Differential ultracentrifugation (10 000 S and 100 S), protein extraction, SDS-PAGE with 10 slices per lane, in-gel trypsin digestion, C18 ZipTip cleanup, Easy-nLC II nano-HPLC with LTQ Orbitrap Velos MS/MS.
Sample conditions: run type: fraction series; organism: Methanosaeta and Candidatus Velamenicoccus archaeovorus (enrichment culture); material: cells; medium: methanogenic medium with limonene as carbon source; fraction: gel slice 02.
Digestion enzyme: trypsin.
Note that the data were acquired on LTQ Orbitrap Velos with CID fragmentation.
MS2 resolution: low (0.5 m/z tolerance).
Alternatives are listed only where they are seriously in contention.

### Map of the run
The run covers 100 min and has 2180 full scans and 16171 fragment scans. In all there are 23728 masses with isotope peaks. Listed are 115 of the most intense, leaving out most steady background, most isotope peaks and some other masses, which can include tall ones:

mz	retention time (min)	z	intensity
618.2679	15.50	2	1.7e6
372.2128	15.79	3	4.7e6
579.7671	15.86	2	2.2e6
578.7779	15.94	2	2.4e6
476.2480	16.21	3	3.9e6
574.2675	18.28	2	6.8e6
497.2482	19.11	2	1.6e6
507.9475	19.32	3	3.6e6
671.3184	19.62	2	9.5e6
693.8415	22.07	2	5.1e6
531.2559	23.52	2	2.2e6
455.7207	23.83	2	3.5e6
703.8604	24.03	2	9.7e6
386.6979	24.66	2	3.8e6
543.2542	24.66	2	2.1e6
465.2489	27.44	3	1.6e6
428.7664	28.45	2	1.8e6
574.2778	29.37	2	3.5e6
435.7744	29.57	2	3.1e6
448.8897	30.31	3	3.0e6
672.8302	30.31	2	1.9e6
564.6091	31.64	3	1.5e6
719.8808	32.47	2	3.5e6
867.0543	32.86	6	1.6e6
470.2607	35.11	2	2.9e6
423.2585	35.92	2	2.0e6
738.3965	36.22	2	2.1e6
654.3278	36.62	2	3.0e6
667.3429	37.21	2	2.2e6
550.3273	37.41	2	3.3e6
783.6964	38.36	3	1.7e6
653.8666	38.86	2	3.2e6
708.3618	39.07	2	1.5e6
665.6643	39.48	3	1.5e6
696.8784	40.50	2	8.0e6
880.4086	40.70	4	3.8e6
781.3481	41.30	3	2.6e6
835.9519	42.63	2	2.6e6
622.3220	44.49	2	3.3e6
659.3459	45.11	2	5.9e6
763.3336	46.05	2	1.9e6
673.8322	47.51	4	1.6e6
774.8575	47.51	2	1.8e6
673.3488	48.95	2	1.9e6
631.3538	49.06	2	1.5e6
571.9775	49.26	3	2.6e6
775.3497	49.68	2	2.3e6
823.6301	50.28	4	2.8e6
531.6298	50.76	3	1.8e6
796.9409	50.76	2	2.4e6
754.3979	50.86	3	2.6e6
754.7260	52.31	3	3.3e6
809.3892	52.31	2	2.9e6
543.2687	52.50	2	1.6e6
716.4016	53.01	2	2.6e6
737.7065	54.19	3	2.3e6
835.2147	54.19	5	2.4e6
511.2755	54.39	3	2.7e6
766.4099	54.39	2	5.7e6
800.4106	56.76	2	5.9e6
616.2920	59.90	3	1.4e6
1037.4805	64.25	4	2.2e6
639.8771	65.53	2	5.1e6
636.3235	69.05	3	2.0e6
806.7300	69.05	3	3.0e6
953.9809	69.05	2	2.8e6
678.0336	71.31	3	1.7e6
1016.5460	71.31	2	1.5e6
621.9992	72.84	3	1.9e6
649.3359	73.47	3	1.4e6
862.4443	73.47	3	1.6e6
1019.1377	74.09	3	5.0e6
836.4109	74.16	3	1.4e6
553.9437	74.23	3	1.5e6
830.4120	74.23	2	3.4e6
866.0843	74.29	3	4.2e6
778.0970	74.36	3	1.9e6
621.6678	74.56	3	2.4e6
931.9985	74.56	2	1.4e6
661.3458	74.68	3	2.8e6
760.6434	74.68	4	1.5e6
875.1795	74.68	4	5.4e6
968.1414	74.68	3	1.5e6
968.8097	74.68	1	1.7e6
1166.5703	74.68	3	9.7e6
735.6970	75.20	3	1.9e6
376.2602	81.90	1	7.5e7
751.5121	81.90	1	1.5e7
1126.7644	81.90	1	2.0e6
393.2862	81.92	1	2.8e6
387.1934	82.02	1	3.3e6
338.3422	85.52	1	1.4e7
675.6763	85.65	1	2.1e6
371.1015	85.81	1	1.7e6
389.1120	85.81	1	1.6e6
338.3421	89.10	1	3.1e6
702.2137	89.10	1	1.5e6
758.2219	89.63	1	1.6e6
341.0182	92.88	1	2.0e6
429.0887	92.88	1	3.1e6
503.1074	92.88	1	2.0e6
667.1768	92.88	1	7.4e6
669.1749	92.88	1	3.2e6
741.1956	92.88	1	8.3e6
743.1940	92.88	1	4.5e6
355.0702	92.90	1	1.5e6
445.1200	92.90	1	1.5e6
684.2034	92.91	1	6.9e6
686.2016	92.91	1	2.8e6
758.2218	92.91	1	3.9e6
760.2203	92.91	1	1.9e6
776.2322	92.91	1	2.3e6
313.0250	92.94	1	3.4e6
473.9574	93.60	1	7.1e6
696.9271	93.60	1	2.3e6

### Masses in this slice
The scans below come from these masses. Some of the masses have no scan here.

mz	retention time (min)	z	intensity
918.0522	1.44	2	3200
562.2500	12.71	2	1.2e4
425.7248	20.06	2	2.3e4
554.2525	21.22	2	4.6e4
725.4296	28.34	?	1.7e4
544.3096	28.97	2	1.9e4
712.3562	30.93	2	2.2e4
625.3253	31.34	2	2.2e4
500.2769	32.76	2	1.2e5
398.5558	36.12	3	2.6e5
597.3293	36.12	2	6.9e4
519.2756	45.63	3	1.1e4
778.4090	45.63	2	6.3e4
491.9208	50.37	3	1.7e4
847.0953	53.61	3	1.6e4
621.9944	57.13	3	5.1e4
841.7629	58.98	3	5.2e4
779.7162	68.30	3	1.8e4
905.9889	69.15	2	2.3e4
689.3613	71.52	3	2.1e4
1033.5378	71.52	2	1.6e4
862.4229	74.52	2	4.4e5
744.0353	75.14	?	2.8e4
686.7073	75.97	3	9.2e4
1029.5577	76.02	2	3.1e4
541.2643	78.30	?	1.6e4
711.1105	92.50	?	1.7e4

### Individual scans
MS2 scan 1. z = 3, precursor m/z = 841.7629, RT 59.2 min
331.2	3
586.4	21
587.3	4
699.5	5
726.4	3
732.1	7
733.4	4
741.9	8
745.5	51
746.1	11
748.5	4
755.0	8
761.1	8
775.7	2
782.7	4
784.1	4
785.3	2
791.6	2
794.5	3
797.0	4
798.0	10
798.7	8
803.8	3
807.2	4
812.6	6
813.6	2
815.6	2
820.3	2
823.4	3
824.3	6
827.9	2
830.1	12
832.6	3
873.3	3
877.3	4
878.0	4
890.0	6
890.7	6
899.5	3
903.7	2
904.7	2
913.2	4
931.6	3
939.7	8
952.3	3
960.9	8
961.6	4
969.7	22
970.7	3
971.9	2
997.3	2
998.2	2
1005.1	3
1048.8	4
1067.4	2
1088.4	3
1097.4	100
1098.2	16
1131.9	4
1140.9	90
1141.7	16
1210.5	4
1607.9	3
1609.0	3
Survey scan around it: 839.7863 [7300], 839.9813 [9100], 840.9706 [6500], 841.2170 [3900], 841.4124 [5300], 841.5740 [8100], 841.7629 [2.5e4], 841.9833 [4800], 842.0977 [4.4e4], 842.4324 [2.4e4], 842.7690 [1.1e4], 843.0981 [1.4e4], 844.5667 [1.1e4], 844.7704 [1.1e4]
Candidate sequences: {"NESPSMVVLTNSHDLSLLPPASSK": "99%"}
Annotated peaks:
mz,ion
1097.4,y21²⁺
1140.9,y22²⁺
745.5,b7
969.7,b18²⁺
586.4,y6
798.0,y23-H2O³⁺
755.0,y22-H2O³⁺
960.9,b18-H2O²⁺
939.7,y18²⁺
890.0,y17²⁺
812.6,y8
699.5,y7
913.2,b17²⁺
784.1,y15²⁺
587.3,y6 M+1
733.4,y14²⁺
1048.8,y20²⁺
899.5,y9
794.5,y8-H2O
331.2,b3
1005.1,y19²⁺
813.6,y8 M+1

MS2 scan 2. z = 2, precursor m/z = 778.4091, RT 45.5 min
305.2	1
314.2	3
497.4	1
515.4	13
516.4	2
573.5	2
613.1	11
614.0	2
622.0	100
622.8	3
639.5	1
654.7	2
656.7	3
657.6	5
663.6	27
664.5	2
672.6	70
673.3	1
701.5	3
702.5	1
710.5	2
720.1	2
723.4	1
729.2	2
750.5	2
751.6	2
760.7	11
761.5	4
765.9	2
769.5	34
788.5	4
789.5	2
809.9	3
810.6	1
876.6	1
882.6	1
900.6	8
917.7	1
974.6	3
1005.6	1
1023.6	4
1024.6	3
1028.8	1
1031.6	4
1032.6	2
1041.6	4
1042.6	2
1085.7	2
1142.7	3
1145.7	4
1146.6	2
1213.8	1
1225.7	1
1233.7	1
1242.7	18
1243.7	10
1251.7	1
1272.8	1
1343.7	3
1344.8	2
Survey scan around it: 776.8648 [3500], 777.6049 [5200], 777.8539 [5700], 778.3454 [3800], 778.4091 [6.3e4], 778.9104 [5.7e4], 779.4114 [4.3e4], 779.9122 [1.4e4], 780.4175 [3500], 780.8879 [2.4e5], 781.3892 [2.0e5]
Candidate sequences: {"VLTPNGGESWPIGTK": "99%"}
Annotated peaks:
mz,ion
622.0,y12²⁺
672.6,y13²⁺
769.5,precursor-H2O²⁺
663.6,y13-H2O²⁺
1242.7,y12
515.4,y5
613.1,y12-H2O²⁺
1243.7,y12 M+1
900.6,y8-NH3
1041.6,b10
1023.6,b10-H2O
1031.6,y10
1145.7,y11
788.5,y7
701.5,y6
1343.7,y13
314.2,b3
974.6,y9
1032.6,y10 M+1
1042.6,b10 M+1
789.5,y7 M+1
1146.6,y11 M+1
1344.8,y13 M+1
1251.7,b12
702.5,y6 M+1

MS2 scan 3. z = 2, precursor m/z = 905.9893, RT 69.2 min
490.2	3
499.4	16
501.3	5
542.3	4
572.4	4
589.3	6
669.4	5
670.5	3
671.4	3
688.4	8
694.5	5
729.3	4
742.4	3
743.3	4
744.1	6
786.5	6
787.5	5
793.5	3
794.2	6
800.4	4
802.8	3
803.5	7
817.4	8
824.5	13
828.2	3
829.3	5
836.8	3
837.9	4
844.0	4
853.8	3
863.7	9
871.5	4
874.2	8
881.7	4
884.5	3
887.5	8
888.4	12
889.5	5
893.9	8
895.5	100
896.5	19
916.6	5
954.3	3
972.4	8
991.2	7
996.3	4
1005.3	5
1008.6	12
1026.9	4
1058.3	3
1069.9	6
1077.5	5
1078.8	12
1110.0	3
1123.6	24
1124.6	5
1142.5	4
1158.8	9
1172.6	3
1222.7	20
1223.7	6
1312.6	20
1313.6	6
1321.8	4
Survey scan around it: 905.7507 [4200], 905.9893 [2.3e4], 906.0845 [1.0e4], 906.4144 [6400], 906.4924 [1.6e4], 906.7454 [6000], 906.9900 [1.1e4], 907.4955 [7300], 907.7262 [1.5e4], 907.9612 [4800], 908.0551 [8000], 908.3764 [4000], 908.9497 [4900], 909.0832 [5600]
Candidate sequences: {"NVEFVVDIPEGLPQVR": "90%"}
Annotated peaks:
mz,ion
895.5,y8
1123.6,y10
1222.7,y11
1312.6,b12
896.5,y8 M+1
499.4,y4
1008.6,y9
688.4,b6
803.5,b7
1313.6,b12 M+1
589.3,b5
1223.7,y11 M+1
786.5,b7-NH3
916.6,b8
669.4,y6
1321.8,y12
1142.5,b10
572.4,b5-NH3
671.4,b6-NH3
490.2,b4

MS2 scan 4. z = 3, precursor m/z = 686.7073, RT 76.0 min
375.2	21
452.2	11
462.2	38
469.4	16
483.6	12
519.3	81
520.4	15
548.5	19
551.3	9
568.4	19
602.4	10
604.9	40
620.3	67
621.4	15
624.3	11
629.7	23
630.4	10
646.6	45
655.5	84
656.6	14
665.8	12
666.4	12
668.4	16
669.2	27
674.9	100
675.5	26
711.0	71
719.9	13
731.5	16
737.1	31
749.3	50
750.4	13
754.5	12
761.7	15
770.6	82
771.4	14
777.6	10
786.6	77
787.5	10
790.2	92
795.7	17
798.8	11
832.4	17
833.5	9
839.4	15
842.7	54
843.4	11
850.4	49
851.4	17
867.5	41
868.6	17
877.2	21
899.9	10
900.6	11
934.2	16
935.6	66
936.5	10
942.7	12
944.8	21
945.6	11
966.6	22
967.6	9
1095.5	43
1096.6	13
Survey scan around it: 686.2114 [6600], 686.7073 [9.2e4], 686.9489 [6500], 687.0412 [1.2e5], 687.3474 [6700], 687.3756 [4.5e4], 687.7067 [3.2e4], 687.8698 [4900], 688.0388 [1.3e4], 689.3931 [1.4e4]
Candidate sequences: {"VAANLVDAIVELTETGSSLR": "99%"}
Annotated peaks:
mz,ion
790.2,b16-H2O²⁺
655.5,b13²⁺
770.6,b15²⁺
519.3,y5
711.0,b14-H2O²⁺
620.3,y6
842.7,b17²⁺
749.3,y7
850.4,y8
646.6,b13-H2O²⁺
1095.5,b11
867.5,b9
604.9,b12²⁺
462.2,y4
966.6,b10
375.2,y3
944.8,y18²⁺
548.5,b11²⁺
568.4,b6
832.4,y8-H2O
851.4,y8 M+1
868.6,b9 M+1
795.7,y15²⁺
469.4,b5
520.4,y5 M+1
621.4,y6 M+1
1096.6,b11 M+1
750.4,y7 M+1
719.9,b14²⁺
754.5,b8
942.7,b19²⁺
452.2,b5-NH3
798.8,b16²⁺
833.5,y8-H2O M+1
551.3,b6-NH3
967.6,b10 M+1

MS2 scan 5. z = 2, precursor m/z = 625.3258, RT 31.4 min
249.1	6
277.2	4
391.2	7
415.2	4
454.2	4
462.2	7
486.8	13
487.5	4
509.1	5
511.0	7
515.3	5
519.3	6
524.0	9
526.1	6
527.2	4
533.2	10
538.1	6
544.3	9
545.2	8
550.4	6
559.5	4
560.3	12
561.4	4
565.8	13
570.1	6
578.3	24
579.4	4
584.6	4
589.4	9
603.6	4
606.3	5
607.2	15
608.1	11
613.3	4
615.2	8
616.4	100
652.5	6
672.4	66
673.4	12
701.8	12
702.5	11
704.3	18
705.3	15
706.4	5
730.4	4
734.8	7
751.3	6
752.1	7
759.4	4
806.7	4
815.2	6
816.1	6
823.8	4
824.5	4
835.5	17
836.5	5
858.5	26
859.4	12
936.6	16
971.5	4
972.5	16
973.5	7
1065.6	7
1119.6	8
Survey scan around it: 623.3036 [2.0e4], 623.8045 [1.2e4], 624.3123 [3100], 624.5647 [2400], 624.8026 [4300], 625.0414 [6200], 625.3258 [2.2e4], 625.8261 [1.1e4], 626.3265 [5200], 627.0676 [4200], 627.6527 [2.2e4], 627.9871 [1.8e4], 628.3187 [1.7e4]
Candidate sequences: {"IAETYPIGTER": "98%"}
Annotated peaks:
mz,ion
616.4,precursor-H2O²⁺
672.4,y6
578.3,b5
835.5,y7
936.6,y8
673.4,y6 M+1
560.3,b5-H2O
533.2,y9²⁺
1119.6,y10-NH3
462.2,y4
1065.6,y9
836.5,y7 M+1
561.4,b5-H2O M+1
579.4,b5 M+1
415.2,b4

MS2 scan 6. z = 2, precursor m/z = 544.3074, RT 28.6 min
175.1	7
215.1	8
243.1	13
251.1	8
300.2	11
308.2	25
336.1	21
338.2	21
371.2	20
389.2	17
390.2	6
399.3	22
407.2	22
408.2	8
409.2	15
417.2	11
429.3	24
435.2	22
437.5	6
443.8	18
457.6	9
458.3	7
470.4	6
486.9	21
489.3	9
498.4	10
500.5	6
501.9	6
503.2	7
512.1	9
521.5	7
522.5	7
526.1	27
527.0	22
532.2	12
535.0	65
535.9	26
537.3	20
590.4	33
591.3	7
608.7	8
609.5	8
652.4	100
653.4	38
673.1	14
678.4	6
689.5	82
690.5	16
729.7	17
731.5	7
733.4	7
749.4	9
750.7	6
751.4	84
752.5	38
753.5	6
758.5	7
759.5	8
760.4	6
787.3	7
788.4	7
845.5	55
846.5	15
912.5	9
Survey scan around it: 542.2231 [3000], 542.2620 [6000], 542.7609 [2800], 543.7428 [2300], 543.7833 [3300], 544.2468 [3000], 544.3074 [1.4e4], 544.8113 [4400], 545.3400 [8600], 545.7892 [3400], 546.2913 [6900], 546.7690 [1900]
Candidate sequences: {"LEGVVTNVTR": "99%"}
Annotated peaks:
mz,ion
689.5,y6
535.0,precursor-H2O²⁺
845.5,y8
590.4,y5
399.3,b4
371.2,a4
690.5,y6 M+1
846.5,y8 M+1
243.1,b2
300.2,b3
498.4,b5
489.3,y4
215.1,a2
788.4,y7
591.3,y5 M+1
175.1,y1
470.4,a5

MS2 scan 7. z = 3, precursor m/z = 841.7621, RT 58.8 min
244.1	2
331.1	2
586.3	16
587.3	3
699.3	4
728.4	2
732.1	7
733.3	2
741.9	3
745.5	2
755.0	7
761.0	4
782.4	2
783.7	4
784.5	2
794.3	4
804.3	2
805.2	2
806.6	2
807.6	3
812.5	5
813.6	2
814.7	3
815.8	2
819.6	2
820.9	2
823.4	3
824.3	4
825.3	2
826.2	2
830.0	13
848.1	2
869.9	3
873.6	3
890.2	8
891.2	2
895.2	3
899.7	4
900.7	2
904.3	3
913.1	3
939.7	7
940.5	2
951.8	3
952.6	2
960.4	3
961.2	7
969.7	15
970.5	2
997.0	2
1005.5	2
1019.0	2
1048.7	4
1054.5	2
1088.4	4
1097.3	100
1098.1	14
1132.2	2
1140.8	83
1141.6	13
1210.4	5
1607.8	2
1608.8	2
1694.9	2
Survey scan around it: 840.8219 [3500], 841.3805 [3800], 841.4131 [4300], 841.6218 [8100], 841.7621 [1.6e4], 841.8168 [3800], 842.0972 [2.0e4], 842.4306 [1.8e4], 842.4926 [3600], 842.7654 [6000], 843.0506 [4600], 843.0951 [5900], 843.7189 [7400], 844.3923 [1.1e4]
Same precursor as scan 1 and at about the same time. Shared peaks include scan 1's y8, y9, y14²⁺, y17²⁺, y18²⁺, y20²⁺, y21²⁺ and y22²⁺.
Candidate sequences: {"NESPSMVVLTNSHDLSLLPPASSK": "90%"}
Annotated peaks:
mz,ion
1097.3,y21²⁺
1140.8,y22²⁺
586.3,y6
969.7,b18²⁺
890.2,y17²⁺
939.7,y18²⁺
812.5,y8
761.0,y22³⁺
1048.7,y20²⁺
899.7,y9
913.1,b17²⁺
587.3,y6 M+1
733.3,y14²⁺
745.5,b7
900.7,y9 M+1
331.1,b3
813.6,y8 M+1
244.1,b2

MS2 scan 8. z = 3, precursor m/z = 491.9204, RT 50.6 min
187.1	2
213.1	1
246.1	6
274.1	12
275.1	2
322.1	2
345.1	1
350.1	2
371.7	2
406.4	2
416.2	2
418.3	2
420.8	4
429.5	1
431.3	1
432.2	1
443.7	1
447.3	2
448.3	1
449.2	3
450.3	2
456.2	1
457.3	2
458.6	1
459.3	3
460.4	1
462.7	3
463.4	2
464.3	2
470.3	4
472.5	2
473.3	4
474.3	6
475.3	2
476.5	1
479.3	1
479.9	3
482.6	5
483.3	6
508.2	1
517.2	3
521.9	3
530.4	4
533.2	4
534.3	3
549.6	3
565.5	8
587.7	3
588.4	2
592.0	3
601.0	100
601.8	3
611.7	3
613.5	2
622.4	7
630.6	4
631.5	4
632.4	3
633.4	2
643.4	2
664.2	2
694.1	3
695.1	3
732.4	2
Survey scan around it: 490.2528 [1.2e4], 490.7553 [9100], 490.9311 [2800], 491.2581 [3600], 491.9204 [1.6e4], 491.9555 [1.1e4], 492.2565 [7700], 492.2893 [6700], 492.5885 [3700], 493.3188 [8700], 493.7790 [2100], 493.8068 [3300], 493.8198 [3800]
Candidate sequences: {"SWASHFDIAAIQK": "99%"}
Annotated peaks:
mz,ion
601.0,y11²⁺
274.1,b2
565.5,y10²⁺
530.4,y5
459.3,y4
521.9,y9²⁺
460.4,y4 M+1

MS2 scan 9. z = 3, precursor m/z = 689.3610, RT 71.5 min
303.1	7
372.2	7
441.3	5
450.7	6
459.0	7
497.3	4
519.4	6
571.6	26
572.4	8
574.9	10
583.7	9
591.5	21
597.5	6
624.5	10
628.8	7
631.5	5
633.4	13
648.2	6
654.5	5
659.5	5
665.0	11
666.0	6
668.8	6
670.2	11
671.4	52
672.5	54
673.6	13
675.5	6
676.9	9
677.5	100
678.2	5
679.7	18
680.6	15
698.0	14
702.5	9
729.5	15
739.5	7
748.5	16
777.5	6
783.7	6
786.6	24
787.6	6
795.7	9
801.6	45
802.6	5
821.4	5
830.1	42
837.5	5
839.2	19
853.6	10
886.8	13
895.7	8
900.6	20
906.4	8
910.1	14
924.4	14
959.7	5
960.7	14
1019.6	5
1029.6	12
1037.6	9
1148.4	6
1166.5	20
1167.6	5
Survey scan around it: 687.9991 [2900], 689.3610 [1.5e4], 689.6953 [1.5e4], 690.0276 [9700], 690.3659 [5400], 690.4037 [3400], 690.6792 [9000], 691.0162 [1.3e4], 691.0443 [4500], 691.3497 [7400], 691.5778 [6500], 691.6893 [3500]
Candidate sequences: {"EFLSNEGFIEVETPILTK": "99%"}
Annotated peaks:
mz,ion
672.5,y6
801.6,y7
830.1,y15-H2O²⁺
571.6,y5
786.6,y14-H2O²⁺
591.5,b5
1166.5,b10
900.6,y8
839.2,y15²⁺
748.5,b13²⁺
729.5,y13-H2O²⁺
698.0,b12²⁺
924.4,b8
910.1,b16²⁺
673.6,y6 M+1
633.4,b11²⁺
886.8,y16-H2O²⁺
1029.6,y9
665.0,y12-H2O²⁺
853.6,b15²⁺
624.5,b11-H2O²⁺
574.9,b10-H2O²⁺
1037.6,b9
583.7,b10²⁺
795.7,y14²⁺
906.4,b8-H2O
572.4,y5 M+1
895.7,y16²⁺
372.2,b3-H2O
739.5,b13-H2O²⁺
519.4,b9²⁺
777.5,b7
802.6,y7 M+1
1167.6,b10 M+1
1019.6,b9-H2O
654.5,y6-H2O

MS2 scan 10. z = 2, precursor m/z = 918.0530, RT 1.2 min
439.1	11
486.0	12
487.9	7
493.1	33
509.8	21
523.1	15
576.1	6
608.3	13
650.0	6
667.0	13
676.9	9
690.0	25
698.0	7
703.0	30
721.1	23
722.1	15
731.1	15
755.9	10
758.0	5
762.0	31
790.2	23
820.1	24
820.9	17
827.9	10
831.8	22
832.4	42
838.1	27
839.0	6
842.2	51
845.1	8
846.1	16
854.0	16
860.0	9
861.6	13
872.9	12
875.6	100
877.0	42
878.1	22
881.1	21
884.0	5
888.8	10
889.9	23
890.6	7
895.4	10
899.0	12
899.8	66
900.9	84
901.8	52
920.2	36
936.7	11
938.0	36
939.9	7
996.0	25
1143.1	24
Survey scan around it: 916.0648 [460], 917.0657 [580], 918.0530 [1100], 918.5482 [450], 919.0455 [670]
Candidate sequences: unknown

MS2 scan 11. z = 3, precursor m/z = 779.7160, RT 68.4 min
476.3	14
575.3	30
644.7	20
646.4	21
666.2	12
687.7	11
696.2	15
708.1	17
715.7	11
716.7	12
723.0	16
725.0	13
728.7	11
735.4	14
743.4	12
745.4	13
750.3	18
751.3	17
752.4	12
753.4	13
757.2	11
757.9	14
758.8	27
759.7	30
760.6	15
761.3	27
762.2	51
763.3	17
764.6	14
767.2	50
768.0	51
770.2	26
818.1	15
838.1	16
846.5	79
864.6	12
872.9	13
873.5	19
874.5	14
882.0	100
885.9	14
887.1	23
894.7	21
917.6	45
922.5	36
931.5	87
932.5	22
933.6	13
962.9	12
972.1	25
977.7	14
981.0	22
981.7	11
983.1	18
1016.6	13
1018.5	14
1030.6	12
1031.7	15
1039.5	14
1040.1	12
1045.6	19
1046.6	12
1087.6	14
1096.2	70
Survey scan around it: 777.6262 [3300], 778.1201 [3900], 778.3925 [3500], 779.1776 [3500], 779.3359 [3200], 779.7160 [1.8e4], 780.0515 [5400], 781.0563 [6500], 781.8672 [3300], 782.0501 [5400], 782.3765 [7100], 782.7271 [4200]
Candidate sequences: {"DGGFVVAGTTGSWGNGDSDALLIK": "99%"}
Annotated peaks:
mz,ion
882.0,y18²⁺
931.5,y9 or y19²⁺
846.5,y17²⁺
1096.2,b23²⁺
767.2,y15²⁺
917.6,b20-H2O²⁺
575.3,b6
981.0,y20²⁺
646.4,b7
1045.6,y10
983.1,b21²⁺
818.1,y16²⁺
874.5,y8
476.3,b5
1046.6,y10 M+1

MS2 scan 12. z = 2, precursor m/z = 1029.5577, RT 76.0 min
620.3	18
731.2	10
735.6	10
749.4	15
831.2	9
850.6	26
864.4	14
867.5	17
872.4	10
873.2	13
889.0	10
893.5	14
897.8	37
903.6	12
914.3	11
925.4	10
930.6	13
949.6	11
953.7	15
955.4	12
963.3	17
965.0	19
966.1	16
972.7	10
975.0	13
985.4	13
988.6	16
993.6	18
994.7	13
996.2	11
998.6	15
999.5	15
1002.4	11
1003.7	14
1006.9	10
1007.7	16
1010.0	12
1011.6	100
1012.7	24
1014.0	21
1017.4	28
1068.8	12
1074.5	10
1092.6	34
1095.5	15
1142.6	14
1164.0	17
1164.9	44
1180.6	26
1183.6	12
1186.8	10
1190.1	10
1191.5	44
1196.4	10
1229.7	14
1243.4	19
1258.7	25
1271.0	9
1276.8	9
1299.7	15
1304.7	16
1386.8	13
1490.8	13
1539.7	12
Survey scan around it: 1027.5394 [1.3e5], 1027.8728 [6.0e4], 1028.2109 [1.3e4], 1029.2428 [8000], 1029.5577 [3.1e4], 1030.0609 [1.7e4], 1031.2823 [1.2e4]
Same neutral mass as scan 4, at another charge and at about the same time. Recurring here: that scan's b9, b11, y6 and y7.
Candidate sequences: {"VAANLVDAIVELTETGSSLR": "90%"}
Annotated peaks:
mz,ion
1191.5,y11
1092.6,y10
850.6,y8 or b9-NH3
620.3,y6
867.5,b9
1304.7,y12
1095.5,b11
749.4,y7
1490.8,y14
1539.7,b15
949.6,b10-NH3
1074.5,y10-H2O

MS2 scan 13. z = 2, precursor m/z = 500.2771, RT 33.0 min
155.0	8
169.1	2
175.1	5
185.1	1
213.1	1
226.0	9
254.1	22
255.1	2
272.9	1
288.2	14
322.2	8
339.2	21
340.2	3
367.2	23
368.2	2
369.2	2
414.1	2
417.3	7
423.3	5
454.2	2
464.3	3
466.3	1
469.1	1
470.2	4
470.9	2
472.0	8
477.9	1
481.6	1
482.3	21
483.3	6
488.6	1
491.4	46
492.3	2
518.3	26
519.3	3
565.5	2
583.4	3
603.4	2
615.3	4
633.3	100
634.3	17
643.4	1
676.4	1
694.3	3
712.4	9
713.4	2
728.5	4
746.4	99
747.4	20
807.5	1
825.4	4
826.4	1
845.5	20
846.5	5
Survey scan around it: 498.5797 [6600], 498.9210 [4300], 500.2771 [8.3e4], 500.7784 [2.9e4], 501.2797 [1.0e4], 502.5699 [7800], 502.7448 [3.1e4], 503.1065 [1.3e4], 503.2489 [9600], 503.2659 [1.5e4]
Candidate sequences: {"GPVLDTEIR": "99%"}
Annotated peaks:
mz,ion
633.3,y5
746.4,y6
491.4,precursor-H2O²⁺
518.3,y4
367.2,b4
254.1,b3
339.2,a4
482.3,b5
845.5,y7
747.4,y6 M+1
634.3,y5 M+1
288.2,y2
226.0,a3
712.4,b7
472.0,y8²⁺
155.0,b2
417.3,y3
483.3,b5 M+1
423.3,y7²⁺
846.5,y7 M+1
175.1,y1
615.3,y5-H2O
825.4,b8
728.5,y6-H2O
519.3,y4 M+1
583.4,b6
694.3,b7-H2O
464.3,b5-H2O
368.2,b4 M+1
713.4,b7 M+1
826.4,b8 M+1

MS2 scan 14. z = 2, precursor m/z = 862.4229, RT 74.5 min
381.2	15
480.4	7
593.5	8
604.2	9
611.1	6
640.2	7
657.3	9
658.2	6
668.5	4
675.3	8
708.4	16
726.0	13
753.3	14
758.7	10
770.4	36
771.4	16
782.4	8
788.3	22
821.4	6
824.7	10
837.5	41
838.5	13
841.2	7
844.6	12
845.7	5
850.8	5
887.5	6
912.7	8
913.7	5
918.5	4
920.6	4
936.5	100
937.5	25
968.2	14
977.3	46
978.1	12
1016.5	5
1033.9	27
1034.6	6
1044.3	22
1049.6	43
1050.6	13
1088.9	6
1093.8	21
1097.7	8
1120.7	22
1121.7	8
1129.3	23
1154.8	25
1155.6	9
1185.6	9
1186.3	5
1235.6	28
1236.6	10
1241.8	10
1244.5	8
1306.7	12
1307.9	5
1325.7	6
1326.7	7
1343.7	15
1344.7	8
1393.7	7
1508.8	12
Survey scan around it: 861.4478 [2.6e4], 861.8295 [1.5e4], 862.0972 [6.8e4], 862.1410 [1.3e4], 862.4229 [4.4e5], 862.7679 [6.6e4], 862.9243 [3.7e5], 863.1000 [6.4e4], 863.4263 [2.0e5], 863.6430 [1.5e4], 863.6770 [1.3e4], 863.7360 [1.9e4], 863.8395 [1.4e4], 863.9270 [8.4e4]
Candidate sequences: {"TNDSADAIVEDLVSFK": "99%"}
Annotated peaks:
mz,ion
936.5,y8
1049.6,y9
837.5,y7
770.4,b8-H2O
1235.6,y11
937.5,y8 M+1
788.3,b8
1120.7,y10
771.4,b8-H2O M+1
708.4,y6
381.2,y3
1343.7,b13
838.5,y7 M+1
1050.6,y9 M+1
1508.8,y14
1306.7,y12
1236.6,y11 M+1
604.2,b6
657.3,b7-H2O
1344.7,b13 M+1
1121.7,y10 M+1
1244.5,b12
593.5,y5
675.3,b7
480.4,y4
1393.7,y13
1326.7,b13-NH3
887.5,b9
1325.7,b13-H2O
1016.5,b10
918.5,y8-H2O

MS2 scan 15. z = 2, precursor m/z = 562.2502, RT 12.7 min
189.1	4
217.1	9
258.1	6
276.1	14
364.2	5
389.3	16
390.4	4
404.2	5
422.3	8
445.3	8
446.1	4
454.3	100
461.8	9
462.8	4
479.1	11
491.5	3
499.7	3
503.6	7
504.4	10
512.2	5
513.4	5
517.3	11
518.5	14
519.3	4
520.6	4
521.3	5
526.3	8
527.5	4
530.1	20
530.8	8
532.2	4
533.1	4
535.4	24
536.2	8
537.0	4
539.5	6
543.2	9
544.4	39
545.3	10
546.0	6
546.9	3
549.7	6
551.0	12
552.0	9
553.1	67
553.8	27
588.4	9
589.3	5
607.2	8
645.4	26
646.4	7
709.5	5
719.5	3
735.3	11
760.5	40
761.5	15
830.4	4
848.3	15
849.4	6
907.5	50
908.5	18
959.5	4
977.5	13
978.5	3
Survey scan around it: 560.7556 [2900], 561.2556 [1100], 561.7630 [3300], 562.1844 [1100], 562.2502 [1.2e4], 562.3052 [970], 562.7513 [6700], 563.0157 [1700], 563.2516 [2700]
Candidate sequences: {"SEM(+15.99)DGAQIEK": "99%"}
Annotated peaks:
mz,ion
454.3,y8²⁺
553.1,precursor-H2O²⁺
907.5,y8
760.5,y7
645.4,y6
908.5,y8 M+1
389.3,y3
848.3,b8
761.5,y7 M+1
276.1,y2
977.5,b9
735.3,b7
517.3,y4
479.1,b4
217.1,b2
588.4,y5
607.2,b6
536.2,b5
646.4,y6 M+1
849.4,b8 M+1
258.1,y2-H2O
364.2,b3
390.4,y3 M+1
959.5,b9-H2O
830.4,b8-H2O
189.1,a2
978.5,b9 M+1

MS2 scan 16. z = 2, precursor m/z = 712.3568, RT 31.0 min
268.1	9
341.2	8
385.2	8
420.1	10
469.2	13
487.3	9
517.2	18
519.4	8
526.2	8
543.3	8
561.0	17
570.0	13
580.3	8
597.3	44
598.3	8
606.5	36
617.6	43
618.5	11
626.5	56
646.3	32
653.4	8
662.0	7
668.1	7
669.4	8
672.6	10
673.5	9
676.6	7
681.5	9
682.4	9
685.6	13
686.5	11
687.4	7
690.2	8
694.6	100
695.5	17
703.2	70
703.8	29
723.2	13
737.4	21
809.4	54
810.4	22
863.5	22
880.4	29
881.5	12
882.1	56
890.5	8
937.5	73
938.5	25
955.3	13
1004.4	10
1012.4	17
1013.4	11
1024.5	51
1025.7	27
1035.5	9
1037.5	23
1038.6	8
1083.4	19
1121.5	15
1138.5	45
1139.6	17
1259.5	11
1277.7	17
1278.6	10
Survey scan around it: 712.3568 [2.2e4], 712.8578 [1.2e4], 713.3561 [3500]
Candidate sequences: {"ATINSGAYEQEIK": "99%"}
Annotated peaks:
mz,ion
937.5,y8
703.2,precursor-H2O²⁺
626.5,y11²⁺
809.4,y6
1024.5,y9
1138.5,y10
597.3,b7-H2O
646.3,y5
880.4,y7
1025.7,y9 M+1
938.5,y8 M+1
810.4,y6 M+1
517.2,y4
1139.6,y10 M+1
1277.7,b12
1121.5,y10-NH3
570.0,y10²⁺
469.2,b5-H2O or y8²⁺
881.5,y7 M+1
1259.5,b12-H2O
1278.6,b12 M+1
1035.5,b10
268.1,b3-H2O
487.3,b5
598.3,b7-H2O M+1
890.5,b9-NH3

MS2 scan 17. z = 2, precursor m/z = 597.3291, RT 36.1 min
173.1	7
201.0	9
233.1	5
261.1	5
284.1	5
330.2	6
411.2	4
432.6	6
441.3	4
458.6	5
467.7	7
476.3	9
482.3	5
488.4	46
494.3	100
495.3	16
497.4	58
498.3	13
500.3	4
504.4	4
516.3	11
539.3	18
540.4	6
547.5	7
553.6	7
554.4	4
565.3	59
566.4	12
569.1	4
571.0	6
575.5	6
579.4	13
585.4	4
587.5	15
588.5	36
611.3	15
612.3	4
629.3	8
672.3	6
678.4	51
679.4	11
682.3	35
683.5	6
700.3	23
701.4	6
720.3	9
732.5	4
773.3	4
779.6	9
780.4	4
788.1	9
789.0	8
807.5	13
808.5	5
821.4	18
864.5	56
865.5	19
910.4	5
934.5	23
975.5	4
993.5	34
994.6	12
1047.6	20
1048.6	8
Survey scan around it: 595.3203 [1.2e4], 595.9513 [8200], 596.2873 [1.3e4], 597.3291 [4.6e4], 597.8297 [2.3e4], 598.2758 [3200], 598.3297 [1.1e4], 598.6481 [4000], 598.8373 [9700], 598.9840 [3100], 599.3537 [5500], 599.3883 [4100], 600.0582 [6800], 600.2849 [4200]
Candidate sequences: {"SLEGELAPLHK": "99%"}
Annotated peaks:
mz,ion
494.3,y4
565.3,y5
497.4,y9²⁺
864.5,y8
678.4,y6
488.4,y9-H2O²⁺
588.5,precursor-H2O²⁺
682.3,b7-H2O
993.5,y9
700.3,b7
1047.6,b10
865.5,y8 M+1
495.3,y4 M+1
611.3,b6-H2O
807.5,y7
994.6,y9 M+1
566.4,y5 M+1
679.4,y6 M+1
516.3,b5
476.3,y4-H2O
201.0,b2
1048.6,b10 M+1
629.3,b6
173.1,a2
330.2,b3
672.3,a7
701.4,b7 M+1
683.5,b7-H2O M+1
910.4,b9
284.1,y2
808.5,y7 M+1
975.5,y9-H2O
612.3,b6-H2O M+1

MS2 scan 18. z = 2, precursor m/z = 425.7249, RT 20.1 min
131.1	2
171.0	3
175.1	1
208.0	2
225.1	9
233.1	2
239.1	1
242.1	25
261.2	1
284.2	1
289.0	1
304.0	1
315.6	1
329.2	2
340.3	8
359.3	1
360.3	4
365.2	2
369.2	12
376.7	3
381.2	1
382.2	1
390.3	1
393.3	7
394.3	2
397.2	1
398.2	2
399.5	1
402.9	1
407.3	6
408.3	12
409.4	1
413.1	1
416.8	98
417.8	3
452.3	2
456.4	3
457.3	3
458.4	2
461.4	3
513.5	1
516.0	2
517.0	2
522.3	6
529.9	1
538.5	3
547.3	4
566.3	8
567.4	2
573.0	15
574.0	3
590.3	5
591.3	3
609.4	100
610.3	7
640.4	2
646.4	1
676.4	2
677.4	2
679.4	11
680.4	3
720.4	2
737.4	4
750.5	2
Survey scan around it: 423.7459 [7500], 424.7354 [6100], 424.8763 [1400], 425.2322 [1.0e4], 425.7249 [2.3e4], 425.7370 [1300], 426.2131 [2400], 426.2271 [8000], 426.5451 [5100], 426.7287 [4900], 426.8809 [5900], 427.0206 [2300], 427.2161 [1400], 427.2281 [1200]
Candidate sequences: {"LQSEFAR": "75%", "anything else": "25%"}
Annotated peaks:
mz,ion
609.4,y5
416.8,precursor-H2O²⁺
242.1,b2
369.2,y6²⁺
225.1,b2-NH3
610.3,y5 M+1
393.3,y3
522.3,y4
737.4,y6
676.4,b6
329.2,b3
394.3,y3 M+1

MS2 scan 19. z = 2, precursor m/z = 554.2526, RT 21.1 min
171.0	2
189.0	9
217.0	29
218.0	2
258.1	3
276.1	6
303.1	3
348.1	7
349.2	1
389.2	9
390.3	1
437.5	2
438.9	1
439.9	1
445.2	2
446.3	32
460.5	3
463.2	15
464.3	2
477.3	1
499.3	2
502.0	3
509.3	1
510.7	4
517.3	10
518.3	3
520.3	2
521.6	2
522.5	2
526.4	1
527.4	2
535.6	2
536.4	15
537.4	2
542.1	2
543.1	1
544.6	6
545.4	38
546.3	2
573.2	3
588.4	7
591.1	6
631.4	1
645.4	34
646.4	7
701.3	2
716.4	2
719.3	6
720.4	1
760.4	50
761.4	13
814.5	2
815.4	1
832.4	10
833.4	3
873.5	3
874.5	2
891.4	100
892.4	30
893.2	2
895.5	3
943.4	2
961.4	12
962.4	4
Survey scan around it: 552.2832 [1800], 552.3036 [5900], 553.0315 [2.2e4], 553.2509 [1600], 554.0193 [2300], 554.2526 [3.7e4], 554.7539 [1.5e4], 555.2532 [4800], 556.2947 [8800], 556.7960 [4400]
Compared with scan 15, the neutral mass is about 16.00 Da lighter. Shared peaks include that scan's b2, y2, y3, y4, y5, y6 and y7. Shifted by that mass: scan 15's b3 to 348.1, b4 to 463.2, b5 to 520.3, b6 to 591.1, b7 to 719.3.
Candidate sequences: {"SEMDGAQIEK": "99%"}
Annotated peaks:
mz,ion
891.4,y8
760.4,y7
545.4,precursor-H2O²⁺
645.4,y6
446.3,y8²⁺
892.4,y8 M+1
217.0,b2
463.2,b4
761.4,y7 M+1
961.4,b9
832.4,b8
517.3,y4
389.2,y3
189.0,a2
646.4,y6 M+1
588.4,y5
348.1,b3
719.3,b7
591.1,b6
276.1,y2
510.7,y9²⁺
962.4,b9 M+1
258.1,y2-H2O
873.5,y8-H2O
518.3,y4 M+1
833.4,b8 M+1
573.2,b6-H2O
520.3,b5
464.3,b4 M+1
720.4,b7 M+1
390.3,y3 M+1

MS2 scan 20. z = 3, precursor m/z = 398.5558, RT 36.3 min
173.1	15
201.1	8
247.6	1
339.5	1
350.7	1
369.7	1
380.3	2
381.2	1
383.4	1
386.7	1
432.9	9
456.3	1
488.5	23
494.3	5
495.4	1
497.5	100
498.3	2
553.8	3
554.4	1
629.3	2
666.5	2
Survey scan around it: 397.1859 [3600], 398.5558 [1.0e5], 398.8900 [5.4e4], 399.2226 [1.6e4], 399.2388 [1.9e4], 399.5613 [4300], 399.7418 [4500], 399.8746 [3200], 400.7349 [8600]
The same neutral mass as scan 17, at another charge and at about the same time. The peaks in common include that scan's b2, b6, y4 and y9²⁺.
Candidate sequences: {"SLEGELAPLHK": "99%"}
Annotated peaks:
mz,ion
497.5,y9²⁺
488.5,y9-H2O²⁺
173.1,a2
432.9,y8²⁺
201.1,b2
494.3,y4
553.8,y10²⁺
629.3,b6
495.4,y4 M+1

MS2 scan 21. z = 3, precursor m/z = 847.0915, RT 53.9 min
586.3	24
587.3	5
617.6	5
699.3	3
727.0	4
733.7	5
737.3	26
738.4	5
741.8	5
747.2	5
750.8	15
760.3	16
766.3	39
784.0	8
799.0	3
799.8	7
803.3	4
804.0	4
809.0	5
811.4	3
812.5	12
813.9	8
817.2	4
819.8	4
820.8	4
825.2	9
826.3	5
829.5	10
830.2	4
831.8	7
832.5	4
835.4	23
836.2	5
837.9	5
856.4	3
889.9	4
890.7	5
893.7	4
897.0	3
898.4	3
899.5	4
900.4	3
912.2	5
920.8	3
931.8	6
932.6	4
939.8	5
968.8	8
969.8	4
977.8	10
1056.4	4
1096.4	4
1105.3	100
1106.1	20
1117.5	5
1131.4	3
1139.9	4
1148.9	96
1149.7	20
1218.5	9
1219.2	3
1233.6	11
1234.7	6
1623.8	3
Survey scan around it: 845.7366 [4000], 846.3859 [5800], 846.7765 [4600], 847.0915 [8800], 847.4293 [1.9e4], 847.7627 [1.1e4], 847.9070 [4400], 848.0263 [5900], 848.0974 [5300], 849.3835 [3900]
Relative to scan 1, the neutral mass is about 15.99 Da heavier. Recurring here: that scan's y6, y8, y9, y15²⁺, y17²⁺ and y18²⁺. Shifted by that mass, divided by the ion's charge: that scan's b18²⁺ to 977.8, y21²⁺ to 1105.3, y22²⁺ to 1148.9.
Candidate sequences: {"NESPSM(+15.99)VVLTNSHDLSLLPPASSK": "90%"}
Annotated peaks:
mz,ion
1105.3,y21²⁺
1148.9,y22²⁺
766.3,y22³⁺
737.3,y21³⁺
586.3,y6
760.3,y22-H2O³⁺
812.5,y8
977.8,b18²⁺
784.0,y15²⁺
968.8,b18-H2O²⁺
939.8,y18²⁺
587.3,y6 M+1
899.5,y9
889.9,y17²⁺

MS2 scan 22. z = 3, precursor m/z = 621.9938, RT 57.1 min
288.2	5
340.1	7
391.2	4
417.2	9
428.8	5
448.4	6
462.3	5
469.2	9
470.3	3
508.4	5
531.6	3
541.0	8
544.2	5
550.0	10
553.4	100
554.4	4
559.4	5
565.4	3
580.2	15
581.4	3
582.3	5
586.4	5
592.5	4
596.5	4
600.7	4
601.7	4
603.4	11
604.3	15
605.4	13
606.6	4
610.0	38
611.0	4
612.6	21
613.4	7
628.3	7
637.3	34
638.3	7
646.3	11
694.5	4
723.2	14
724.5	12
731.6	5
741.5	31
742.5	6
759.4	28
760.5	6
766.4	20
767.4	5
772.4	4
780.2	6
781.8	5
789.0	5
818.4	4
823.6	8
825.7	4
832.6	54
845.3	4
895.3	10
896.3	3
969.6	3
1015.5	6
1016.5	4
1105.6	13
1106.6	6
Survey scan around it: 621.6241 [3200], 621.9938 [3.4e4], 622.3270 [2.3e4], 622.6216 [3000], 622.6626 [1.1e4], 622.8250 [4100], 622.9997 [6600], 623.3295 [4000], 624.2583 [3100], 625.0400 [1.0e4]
Candidate sequences: {"TVTTGSVLPLEEGYELR": "98%"}
Annotated peaks:
mz,ion
553.4,y9²⁺
832.6,y15²⁺
610.0,y10²⁺
637.3,y5
741.5,b8-H2O
759.4,b8
766.4,y6
580.2,y4
1105.6,y9
724.5,b14²⁺
646.3,b7
895.3,y7
550.0,b11²⁺
417.2,y3
638.3,y5 M+1
628.3,b7-H2O
742.5,b8-H2O M+1
760.5,b8 M+1
1106.6,y9 M+1
767.4,y6 M+1
789.0,b15²⁺
428.8,b9²⁺
288.2,y2
969.6,b10
896.3,y7 M+1
581.4,y4 M+1

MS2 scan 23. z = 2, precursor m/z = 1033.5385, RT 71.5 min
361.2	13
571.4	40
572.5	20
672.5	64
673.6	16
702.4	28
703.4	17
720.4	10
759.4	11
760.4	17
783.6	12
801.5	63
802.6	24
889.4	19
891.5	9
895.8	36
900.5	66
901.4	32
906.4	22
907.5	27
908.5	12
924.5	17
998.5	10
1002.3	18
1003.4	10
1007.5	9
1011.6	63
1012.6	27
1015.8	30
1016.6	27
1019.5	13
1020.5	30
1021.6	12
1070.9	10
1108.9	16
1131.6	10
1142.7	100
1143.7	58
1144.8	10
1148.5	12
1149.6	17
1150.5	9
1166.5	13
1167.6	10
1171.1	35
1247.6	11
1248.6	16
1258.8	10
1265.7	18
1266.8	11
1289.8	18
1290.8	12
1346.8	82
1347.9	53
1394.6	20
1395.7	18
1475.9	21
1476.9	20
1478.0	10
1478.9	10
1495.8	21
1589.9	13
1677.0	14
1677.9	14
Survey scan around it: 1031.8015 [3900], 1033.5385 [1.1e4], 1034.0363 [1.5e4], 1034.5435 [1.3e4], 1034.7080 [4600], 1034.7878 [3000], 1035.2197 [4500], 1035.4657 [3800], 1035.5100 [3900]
The same neutral mass as scan 9, at another charge and at about the same time. Shared peaks include scan 9's b8, b10, y5, y6, y7, y8 and y16²⁺.
Candidate sequences: {"EFLSNEGFIEVETPILTK": "99%"}
Annotated peaks:
mz,ion
1142.7,y10
1346.8,y12
900.5,y8
672.5,y6
801.5,y7
1143.7,y10 M+1
1347.9,y12 M+1
571.4,y5
895.8,y16²⁺
901.4,y8 M+1
1020.5,b9-NH3
702.4,b6-H2O
907.5,b8-NH3
802.6,y7 M+1
906.4,b8-H2O
1495.8,b13
1475.9,y13
1476.9,y13 M+1
572.5,y5 M+1
1394.6,b12
1395.7,b12 M+1
1289.8,y11
1265.7,b11
924.5,b8
1149.6,b10-NH3
760.4,b7-NH3
673.6,y6 M+1
1248.6,b11-NH3
1677.9,y15 M+1
1677.0,y15
1166.5,b10
1589.9,y14
361.2,y3
1019.5,b9-H2O
1148.5,b10-H2O
1290.8,y11 M+1
1021.6,b9-NH3 M+1
908.5,b8-NH3 M+1
783.6,y7-H2O
1247.6,b11-H2O
759.4,b7-H2O
1266.8,b11 M+1
1167.6,b10 M+1
720.4,b6
1150.5,b10-NH3 M+1

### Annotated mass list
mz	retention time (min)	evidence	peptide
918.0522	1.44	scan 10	unassigned
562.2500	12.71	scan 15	SEM(+15.99)DGAQIEK
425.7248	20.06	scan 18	LQSEFAR (uncertain)
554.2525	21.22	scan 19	SEMDGAQIEK
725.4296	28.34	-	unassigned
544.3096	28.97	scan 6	LEGVVTNVTR
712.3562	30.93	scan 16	ATINSGAYEQEIK
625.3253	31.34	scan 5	IAETYPIGTER
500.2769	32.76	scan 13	GPVLDTEIR
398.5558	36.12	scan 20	SLEGELAPLHK
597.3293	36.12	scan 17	SLEGELAPLHK
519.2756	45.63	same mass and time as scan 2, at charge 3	VLTPNGGESWPIGTK
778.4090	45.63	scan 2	VLTPNGGESWPIGTK
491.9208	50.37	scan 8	SWASHFDIAAIQK
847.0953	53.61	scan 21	NESPSM(+15.99)VVLTNSHDLSLLPPASSK
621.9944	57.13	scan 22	TVTTGSVLPLEEGYELR
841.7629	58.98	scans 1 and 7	NESPSMVVLTNSHDLSLLPPASSK
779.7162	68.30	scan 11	DGGFVVAGTTGSWGNGDSDALLIK
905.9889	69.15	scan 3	NVEFVVDIPEGLPQVR
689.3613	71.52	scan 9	EFLSNEGFIEVETPILTK
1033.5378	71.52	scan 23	EFLSNEGFIEVETPILTK
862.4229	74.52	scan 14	TNDSADAIVEDLVSFK
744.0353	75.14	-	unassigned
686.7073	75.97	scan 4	VAANLVDAIVELTETGSSLR
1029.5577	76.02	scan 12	VAANLVDAIVELTETGSSLR
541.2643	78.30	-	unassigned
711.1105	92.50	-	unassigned